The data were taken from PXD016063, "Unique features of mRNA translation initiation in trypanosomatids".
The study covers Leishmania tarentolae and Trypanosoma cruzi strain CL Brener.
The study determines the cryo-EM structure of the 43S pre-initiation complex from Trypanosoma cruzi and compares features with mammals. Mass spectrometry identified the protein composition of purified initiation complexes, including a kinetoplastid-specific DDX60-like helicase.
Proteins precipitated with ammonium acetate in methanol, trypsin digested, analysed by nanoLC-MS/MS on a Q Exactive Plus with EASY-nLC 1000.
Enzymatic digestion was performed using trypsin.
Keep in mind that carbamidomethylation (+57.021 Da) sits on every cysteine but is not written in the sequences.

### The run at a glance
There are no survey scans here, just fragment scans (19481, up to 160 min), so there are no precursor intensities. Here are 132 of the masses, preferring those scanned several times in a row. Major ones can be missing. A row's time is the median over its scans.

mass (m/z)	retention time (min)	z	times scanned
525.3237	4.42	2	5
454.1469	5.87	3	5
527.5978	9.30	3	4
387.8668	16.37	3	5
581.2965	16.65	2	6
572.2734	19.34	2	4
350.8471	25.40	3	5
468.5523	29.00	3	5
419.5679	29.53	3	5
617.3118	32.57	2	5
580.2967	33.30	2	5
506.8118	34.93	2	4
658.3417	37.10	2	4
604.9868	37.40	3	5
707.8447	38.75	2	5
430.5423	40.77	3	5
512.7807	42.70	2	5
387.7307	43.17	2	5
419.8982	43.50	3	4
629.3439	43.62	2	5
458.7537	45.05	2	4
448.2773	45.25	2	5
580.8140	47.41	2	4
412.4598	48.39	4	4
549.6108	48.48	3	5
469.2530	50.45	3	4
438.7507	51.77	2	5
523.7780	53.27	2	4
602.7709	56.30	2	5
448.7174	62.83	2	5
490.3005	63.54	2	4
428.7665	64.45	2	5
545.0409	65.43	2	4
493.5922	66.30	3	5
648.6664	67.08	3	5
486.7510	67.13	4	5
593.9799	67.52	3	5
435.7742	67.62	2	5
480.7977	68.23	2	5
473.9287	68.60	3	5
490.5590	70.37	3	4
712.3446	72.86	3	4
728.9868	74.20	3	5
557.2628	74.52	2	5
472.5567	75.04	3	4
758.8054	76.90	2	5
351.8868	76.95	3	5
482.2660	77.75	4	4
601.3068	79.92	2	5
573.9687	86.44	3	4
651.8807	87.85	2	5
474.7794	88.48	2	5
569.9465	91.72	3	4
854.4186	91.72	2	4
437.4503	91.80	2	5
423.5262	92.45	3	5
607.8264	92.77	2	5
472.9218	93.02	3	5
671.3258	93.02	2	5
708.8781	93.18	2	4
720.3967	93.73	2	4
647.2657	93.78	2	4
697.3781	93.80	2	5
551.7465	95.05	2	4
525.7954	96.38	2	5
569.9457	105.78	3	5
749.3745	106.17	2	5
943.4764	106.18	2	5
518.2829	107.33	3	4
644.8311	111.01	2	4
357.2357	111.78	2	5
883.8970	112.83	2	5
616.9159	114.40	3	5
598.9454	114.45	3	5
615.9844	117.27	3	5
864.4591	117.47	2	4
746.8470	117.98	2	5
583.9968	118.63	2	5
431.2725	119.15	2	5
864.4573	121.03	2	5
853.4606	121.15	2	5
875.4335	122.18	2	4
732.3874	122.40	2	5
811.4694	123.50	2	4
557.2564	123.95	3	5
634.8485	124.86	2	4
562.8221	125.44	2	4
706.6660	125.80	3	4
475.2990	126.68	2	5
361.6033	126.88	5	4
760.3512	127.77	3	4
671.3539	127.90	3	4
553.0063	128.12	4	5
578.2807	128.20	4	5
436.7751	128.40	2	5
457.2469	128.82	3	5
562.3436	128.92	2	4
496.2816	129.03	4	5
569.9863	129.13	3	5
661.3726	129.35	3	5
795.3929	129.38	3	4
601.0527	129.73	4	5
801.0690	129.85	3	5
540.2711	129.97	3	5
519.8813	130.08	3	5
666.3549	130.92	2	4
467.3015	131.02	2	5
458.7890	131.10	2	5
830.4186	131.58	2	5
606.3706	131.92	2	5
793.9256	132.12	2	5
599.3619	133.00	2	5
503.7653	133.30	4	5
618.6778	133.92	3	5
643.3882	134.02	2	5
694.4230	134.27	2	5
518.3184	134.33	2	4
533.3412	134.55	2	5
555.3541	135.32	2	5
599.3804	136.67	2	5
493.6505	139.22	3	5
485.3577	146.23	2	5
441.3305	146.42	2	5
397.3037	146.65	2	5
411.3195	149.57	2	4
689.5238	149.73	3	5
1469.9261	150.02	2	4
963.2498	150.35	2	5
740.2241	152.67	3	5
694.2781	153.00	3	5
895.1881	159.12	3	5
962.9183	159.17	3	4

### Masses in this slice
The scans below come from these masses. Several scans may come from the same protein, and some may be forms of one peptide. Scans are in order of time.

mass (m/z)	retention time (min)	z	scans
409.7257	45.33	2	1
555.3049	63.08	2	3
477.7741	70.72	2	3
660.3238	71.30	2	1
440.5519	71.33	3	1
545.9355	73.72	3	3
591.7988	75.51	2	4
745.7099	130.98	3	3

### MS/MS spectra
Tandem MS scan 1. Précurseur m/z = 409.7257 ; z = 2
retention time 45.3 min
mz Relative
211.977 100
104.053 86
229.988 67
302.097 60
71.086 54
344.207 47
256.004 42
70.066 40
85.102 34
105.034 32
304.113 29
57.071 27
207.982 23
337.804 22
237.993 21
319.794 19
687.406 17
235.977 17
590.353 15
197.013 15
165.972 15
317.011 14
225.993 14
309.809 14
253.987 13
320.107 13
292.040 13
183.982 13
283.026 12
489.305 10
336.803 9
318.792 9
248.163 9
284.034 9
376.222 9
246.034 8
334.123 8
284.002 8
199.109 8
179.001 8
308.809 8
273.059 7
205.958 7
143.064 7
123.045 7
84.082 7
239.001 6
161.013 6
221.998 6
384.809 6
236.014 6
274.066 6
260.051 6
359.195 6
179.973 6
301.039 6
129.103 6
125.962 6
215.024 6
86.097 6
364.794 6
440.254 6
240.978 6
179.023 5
Marked peaks: {"248.163": "y2 +TK", "376.222": "y3 +Q", "489.305": "y4 +I", "590.353": "y5 +T", "687.406": "y6 +P", "344.207": "y6++", "129.103": "y1-H2O", "359.195": "y3-NH3", "440.254": "PTIQ internal", "70.066": "P immonium", "84.082": "K-NH3 immonium", "86.097": "L/I immonium", "104.053": "M immonium"}
Best hit: MPTIQTK [98%]
From: Eukaryotic translation initiation factor 5, putative (Tc00.1047053504119.10, Q4CSE1, Trypanosoma cruzi)

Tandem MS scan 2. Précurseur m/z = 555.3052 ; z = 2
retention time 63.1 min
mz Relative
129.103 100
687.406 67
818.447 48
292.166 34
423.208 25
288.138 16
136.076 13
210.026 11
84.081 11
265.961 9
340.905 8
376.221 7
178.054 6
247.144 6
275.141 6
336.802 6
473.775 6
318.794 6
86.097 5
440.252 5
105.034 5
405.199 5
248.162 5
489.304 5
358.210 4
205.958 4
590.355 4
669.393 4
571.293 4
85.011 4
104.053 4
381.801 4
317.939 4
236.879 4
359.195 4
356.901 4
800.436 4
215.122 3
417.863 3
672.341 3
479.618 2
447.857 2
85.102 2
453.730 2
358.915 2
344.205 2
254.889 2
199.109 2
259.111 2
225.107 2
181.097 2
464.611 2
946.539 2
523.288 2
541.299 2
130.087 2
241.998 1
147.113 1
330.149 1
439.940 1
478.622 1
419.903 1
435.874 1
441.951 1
Relative to scan 1, the neutral mass is about 291.16 Da heavier. Shared peaks include scan 1's y2, y3, y4, y5, y6 and y6++.
Marked peaks: {"147.113": "y1 +K", "248.162": "y2 +T", "376.221": "y3 +Q", "489.304": "y4 +I", "590.355": "y5 +T", "687.406": "y6 +P", "344.205": "y6++", "818.447": "y7 +M", "946.539": "y8 +K", "473.775": "y8++", "292.166": "b2 +YK", "423.208": "b3 +M", "129.103": "y1-H2O", "130.087": "y1-NH3", "358.210": "y3-H2O", "359.195": "y3-NH3", "669.393": "y6-H2O", "800.436": "y7-H2O", "275.141": "b2-NH3", "405.199": "b3-H2O", "181.097": "PT-H2O internal", "199.109": "PT internal", "330.149": "MPT internal", "440.252": "PTIQ internal", "541.299": "PTIQT internal", "84.081": "K-NH3 immonium", "86.097": "L/I immonium", "104.053": "M immonium", "136.076": "Y immonium"}
Best hit: YKMPTIQTK [99%]
From: Eukaryotic translation initiation factor 5, putative (Tc00.1047053504119.10, Q4CSE1, Trypanosoma cruzi)

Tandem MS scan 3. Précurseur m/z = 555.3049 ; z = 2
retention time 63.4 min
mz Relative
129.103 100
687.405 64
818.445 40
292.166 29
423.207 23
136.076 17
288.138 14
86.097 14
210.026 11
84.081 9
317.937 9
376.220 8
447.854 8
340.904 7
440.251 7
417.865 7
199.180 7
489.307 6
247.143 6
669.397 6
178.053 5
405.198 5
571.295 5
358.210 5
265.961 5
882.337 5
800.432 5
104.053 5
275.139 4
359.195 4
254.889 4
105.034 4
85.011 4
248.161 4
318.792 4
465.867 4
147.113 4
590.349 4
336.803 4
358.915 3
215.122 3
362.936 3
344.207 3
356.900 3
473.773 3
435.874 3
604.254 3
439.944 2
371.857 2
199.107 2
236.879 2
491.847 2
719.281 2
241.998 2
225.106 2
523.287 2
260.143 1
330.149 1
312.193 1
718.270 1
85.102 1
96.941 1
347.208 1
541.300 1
The same precursor as scan 2 and at about the same time. Shared peaks include scan 2's y2, y3, y4, y5, y6, y6++, y7 and y8++.
Marked peaks: {"147.113": "y1 +K", "248.161": "y2 +T", "376.220": "y3 +Q", "489.307": "y4 +I", "590.349": "y5 +T", "687.405": "y6 +P", "344.207": "y6++", "818.445": "y7 +M", "473.773": "y8++ +K", "292.166": "b2 +YK", "423.207": "b3 +M", "129.103": "y1-H2O", "358.210": "y3-H2O", "359.195": "y3-NH3", "669.397": "y6-H2O", "800.432": "y7-H2O", "275.139": "b2-NH3", "405.198": "b3-H2O", "199.107": "PT internal", "260.143": "KM internal", "312.193": "PTI internal", "330.149": "MPT internal", "440.251": "PTIQ internal", "541.300": "PTIQT internal", "84.081": "K-NH3 immonium", "86.097": "L/I immonium", "104.053": "M immonium", "136.076": "Y immonium"}
Best hit: YKMPTIQTK [99%]
From: Eukaryotic translation initiation factor 5, putative (Tc00.1047053504119.10, Q4CSE1, Trypanosoma cruzi)

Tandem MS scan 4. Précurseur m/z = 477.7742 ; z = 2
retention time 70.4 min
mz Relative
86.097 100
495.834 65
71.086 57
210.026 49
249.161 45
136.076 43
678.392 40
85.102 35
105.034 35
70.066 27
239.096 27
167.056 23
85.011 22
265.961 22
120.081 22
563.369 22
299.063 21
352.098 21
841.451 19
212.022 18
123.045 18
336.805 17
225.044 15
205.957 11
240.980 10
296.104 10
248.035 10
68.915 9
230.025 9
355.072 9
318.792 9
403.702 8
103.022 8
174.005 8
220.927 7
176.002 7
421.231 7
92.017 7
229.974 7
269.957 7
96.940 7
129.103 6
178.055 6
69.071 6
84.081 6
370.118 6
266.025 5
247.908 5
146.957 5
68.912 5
Marked peaks: {"563.369": "y4", "678.392": "y5 +D", "841.451": "y6 +Y", "421.231": "y6++", "129.103": "y1-H2O", "249.161": "a2", "84.081": "K-NH3 immonium", "86.097": "L/I immonium", "120.081": "F immonium", "136.076": "Y immonium"}
Best hit: IYDFIRK [90%]
From: Eukaryotic translation initiation factor 5, putative (Tc00.1047053504119.10, Q4CSE1, Trypanosoma cruzi)

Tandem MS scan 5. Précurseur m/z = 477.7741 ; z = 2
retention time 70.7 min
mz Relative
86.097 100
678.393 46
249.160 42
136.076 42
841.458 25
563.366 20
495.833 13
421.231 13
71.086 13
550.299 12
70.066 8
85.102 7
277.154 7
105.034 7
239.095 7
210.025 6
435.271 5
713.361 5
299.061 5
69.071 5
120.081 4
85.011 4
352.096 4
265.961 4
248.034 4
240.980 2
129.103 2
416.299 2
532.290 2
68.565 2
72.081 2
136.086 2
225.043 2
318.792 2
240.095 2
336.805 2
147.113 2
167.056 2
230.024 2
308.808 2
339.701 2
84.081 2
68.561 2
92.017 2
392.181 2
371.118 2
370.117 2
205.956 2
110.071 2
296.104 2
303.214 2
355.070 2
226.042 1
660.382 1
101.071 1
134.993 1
Same precursor as scan 4 and at about the same time. Shared peaks include that scan's y4, y5, y6 and y6++.
Marked peaks: {"147.113": "y1 +K", "303.214": "y2 +R", "416.299": "y3 +I", "563.366": "y4 +F", "678.393": "y5 +D", "339.701": "y5++", "841.458": "y6 +Y", "421.231": "y6++", "277.154": "b2 +IY", "392.181": "b3 +D", "129.103": "y1-H2O", "660.382": "y5-H2O", "249.160": "a2", "532.290": "DFIR internal", "84.081": "K-NH3 immonium", "86.097": "L/I immonium", "120.081": "F immonium", "136.076": "Y immonium"}
Best hit: IYDFIRK [99%]
From: Eukaryotic translation initiation factor 5, putative (Tc00.1047053504119.10, Q4CSE1, Trypanosoma cruzi)

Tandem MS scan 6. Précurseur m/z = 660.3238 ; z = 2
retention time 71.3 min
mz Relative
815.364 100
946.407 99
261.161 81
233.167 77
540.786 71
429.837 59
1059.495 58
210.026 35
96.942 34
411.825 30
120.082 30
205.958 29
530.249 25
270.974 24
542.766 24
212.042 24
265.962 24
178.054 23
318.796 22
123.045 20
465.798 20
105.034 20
Marked peaks: {"815.364": "y7", "946.407": "y8 +M", "1059.495": "y9 +I", "530.249": "y9++", "261.161": "b2 +FL", "233.167": "a2", "120.082": "F immonium"}
Best hit: FLIMGSHTEER [90%]
From: Eukaryotic translation initiation factor 5, putative (Tc00.1047053504119.10, Q4CSE1, Trypanosoma cruzi)

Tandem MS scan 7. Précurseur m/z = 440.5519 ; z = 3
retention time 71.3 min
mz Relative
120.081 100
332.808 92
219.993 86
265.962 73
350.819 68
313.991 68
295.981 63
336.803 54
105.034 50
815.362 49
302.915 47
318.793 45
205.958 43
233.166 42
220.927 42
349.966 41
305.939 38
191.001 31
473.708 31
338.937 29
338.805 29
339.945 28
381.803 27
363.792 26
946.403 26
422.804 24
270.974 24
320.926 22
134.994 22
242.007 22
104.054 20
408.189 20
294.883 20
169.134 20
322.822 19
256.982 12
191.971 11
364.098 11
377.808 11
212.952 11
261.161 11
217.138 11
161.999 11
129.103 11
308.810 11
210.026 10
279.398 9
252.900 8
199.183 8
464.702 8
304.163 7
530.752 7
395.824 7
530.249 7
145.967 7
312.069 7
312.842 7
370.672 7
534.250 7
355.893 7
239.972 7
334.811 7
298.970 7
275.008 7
The same neutral mass as scan 6, in a different charge state and at about the same time. The peaks in common include that scan's b2, y7, y8 and y9++.
Marked peaks: {"304.163": "y2 +ER", "534.250": "y4 +TE", "815.362": "y7 +GSH", "408.189": "y7++", "946.403": "y8 +M", "473.708": "y8++", "530.249": "y9++ +I", "261.161": "b2 +FL", "370.672": "y6-H2O++", "464.702": "y8-H2O++", "233.166": "a2", "104.054": "M immonium", "120.081": "F immonium", "530.752": "y9++ M+1"}
Best hit: FLIMGSHTEER [99%]
From: Eukaryotic translation initiation factor 5, putative (Tc00.1047053504119.10, Q4CSE1, Trypanosoma cruzi)

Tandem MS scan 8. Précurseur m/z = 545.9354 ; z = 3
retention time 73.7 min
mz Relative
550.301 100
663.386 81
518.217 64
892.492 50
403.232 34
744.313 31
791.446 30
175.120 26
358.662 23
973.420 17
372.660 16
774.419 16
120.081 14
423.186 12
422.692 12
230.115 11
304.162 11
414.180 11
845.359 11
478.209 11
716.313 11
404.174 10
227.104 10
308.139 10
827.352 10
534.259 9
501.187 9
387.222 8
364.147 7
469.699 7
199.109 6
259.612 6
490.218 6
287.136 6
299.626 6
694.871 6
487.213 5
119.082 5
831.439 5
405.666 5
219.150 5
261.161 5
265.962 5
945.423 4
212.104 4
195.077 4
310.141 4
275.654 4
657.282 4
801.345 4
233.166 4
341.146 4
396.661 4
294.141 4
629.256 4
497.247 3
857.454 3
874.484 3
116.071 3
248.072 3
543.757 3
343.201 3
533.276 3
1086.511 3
Marked peaks: {"175.120": "y1 +R", "304.162": "y2 +E", "403.232": "y3 +V", "550.301": "y4 +F", "275.654": "y4++", "663.386": "y5 +L", "791.446": "y6 +Q", "892.492": "y7 +T", "694.871": "y11++", "248.072": "b2 +SC", "404.174": "b3 +R", "518.217": "b4 +N", "259.612": "b4++", "308.139": "b5++ +P", "744.313": "b6 +E", "372.660": "b6++", "845.359": "b7 +T", "423.186": "b7++", "973.420": "b8 +Q", "487.213": "b8++", "1086.511": "b9 +L", "543.757": "b9++", "287.136": "y2-NH3", "533.276": "y4-NH3", "774.419": "y6-NH3", "387.222": "y6-H2O++", "874.484": "y7-H2O", "501.187": "b4-NH3", "299.626": "b5-NH3++", "364.147": "b6-NH3++", "827.352": "b7-H2O", "414.180": "b7-H2O++", "478.209": "b8-H2O++", "490.218": "a4", "716.313": "a6", "945.423": "a8", "199.109": "PE-CO internal", "212.104": "NP internal", "227.104": "PE internal", "230.115": "TQ internal", "233.166": "LF-CO internal", "261.161": "LF internal", "341.146": "NPE internal", "343.201": "TQL internal", "497.247": "RNPE internal", "120.081": "F immonium"}
Best hit: SCRNPETQLFVER [99%]
From: Eukaryotic translation initiation factor 5, putative (Tc00.1047053504119.10, Q4CSE1, Trypanosoma cruzi)

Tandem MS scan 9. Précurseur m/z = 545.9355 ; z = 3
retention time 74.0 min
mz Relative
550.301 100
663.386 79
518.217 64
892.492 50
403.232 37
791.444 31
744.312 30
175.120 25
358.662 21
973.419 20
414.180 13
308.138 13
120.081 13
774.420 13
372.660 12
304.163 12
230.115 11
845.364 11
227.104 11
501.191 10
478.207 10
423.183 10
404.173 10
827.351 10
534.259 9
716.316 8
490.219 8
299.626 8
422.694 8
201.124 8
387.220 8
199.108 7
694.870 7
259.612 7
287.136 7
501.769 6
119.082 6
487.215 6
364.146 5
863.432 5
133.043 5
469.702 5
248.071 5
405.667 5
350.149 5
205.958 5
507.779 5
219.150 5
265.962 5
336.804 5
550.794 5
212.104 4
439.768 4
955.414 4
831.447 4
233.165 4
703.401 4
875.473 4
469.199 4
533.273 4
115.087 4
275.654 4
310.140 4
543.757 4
The same precursor as scan 8 and at about the same time. Shared peaks include that scan's y2, y3, y4, y4++, y5, y6, y7 and y11++.
Marked peaks: {"175.120": "y1 +R", "304.163": "y2 +E", "403.232": "y3 +V", "550.301": "y4 +F", "275.654": "y4++", "663.386": "y5 +L", "791.444": "y6 +Q", "892.492": "y7 +T", "694.870": "y11++", "248.071": "b2 +SC", "404.173": "b3 +R", "518.217": "b4 +N", "259.612": "b4++", "308.138": "b5++ +P", "744.312": "b6 +E", "372.660": "b6++", "845.364": "b7 +T", "423.183": "b7++", "973.419": "b8 +Q", "487.215": "b8++", "543.757": "b9++ +L", "287.136": "y2-NH3", "533.273": "y4-NH3", "774.420": "y6-NH3", "387.220": "y6-H2O++", "875.473": "y7-NH3", "550.794": "y9-H2O++", "501.191": "b4-NH3", "299.626": "b5-NH3++", "364.146": "b6-NH3++", "827.351": "b7-H2O", "414.180": "b7-H2O++", "955.414": "b8-H2O", "478.207": "b8-H2O++", "490.219": "a4", "716.316": "a6", "199.108": "PE-CO internal", "212.104": "NP internal", "227.104": "PE internal", "230.115": "TQ internal", "120.081": "F immonium", "133.043": "C(cam) immonium"}
Best hit: SCRNPETQLFVER [99%]
From: Eukaryotic translation initiation factor 5, putative (Tc00.1047053504119.10, Q4CSE1, Trypanosoma cruzi)

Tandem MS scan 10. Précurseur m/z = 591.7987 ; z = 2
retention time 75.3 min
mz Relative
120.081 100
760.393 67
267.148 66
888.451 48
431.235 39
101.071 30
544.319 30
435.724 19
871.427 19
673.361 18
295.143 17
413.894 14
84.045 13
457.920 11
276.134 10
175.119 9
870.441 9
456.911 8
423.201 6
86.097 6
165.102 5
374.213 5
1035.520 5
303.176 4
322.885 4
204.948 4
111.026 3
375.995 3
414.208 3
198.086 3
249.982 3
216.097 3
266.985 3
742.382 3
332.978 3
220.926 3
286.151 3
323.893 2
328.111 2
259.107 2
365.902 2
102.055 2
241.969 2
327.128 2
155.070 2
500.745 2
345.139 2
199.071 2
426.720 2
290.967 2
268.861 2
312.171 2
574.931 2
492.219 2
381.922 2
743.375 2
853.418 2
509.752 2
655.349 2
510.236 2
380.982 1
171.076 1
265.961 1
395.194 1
Marked peaks: {"175.119": "y1 +R", "303.176": "y2 +Q", "374.213": "y3 +A", "431.235": "y4 +G", "544.319": "y5 +I", "673.361": "y6 +E", "760.393": "y7 +S", "888.451": "y8 +Q", "1035.520": "y9 +F", "295.143": "b2 +FF", "423.201": "b3 +Q", "510.236": "b4 +S", "286.151": "y2-NH3", "414.208": "y4-NH3", "655.349": "y6-H2O", "742.382": "y7-H2O", "870.441": "y8-H2O", "871.427": "y8-NH3", "435.724": "y8-H2O++", "509.752": "y9-NH3++", "492.219": "b4-H2O", "267.148": "a2", "198.086": "QS-H2O internal", "216.097": "QS internal", "276.134": "FQ internal", "327.128": "QSE-H2O internal", "345.139": "QSE internal", "84.045": "E-H2O immonium", "86.097": "L/I immonium", "101.071": "Q immonium", "102.055": "E immonium", "120.081": "F immonium"}
Best hit: FFQSEIGAQR [99%]
From: Eukaryotic translation initiation factor 5, putative (Tc00.1047053504119.10, Q4CSE1, Trypanosoma cruzi)

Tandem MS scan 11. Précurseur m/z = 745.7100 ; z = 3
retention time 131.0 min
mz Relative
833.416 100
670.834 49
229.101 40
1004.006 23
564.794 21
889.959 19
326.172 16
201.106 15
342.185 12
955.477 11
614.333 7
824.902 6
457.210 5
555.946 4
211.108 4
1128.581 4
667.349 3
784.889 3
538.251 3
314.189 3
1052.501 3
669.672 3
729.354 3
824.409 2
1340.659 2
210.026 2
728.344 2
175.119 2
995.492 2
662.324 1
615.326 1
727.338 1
Marked peaks: {"175.119": "y1 +R", "614.333": "y4 +LYY", "729.354": "y5 +D", "1128.581": "y8 +KRD", "564.794": "y8++", "1340.659": "y10 +PD", "670.834": "y10++", "728.344": "y11++ +D", "784.889": "y12++ +I", "833.416": "y13++ +P", "889.959": "y14++ +I", "955.477": "y15++ +M", "1004.006": "y16++ +P", "669.672": "y16+++", "326.172": "b3 +[Acetyl]-SVP", "457.210": "b4 +M", "667.349": "b6 +IP", "662.324": "y10-NH3++", "824.409": "y13-H2O++", "824.902": "y13-NH3++", "995.492": "y16-NH3++", "211.108": "b2-H2O", "201.106": "PM-CO internal", "229.101": "PM internal", "342.185": "PMI internal", "538.251": "PIDPD internal", "727.338": "PDKRDD internal"}
Best hit: [Acetyl]-SVPMIPIDPDKRDDLYYR [99%]
From: Eukaryotic translation initiation factor 5, putative (Tc00.1047053504119.10, Q4CSE1, Trypanosoma cruzi)

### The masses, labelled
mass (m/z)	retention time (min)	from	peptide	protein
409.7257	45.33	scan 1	MPTIQTK	Eukaryotic translation initiation factor 5, putative (Q4CSE1)
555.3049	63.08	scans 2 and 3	YKMPTIQTK	Eukaryotic translation initiation factor 5, putative (Q4CSE1)
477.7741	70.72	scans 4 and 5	IYDFIRK	Eukaryotic translation initiation factor 5, putative (Q4CSE1)
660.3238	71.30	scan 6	FLIMGSHTEER	Eukaryotic translation initiation factor 5, putative (Q4CSE1)
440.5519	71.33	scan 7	FLIMGSHTEER	Eukaryotic translation initiation factor 5, putative (Q4CSE1)
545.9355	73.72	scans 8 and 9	SCRNPETQLFVER	Eukaryotic translation initiation factor 5, putative (Q4CSE1)
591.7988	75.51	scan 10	FFQSEIGAQR	Eukaryotic translation initiation factor 5, putative (Q4CSE1)
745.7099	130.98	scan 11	[Acetyl]-SVPMIPIDPDKRDDLYYR	Eukaryotic translation initiation factor 5, putative (Q4CSE1)

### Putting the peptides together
- Scans 1, 2, 3, 4, 5, 6, 7, 8, 9, 10 and 11: 7 peptides of Eukaryotic translation initiation factor 5, putative (Tc00.1047053504119.10, Q4CSE1, Trypanosoma cruzi). These scans cover residues 2-28, 60-69, 78-88, 93-99 and 105-117 of its 379 residues.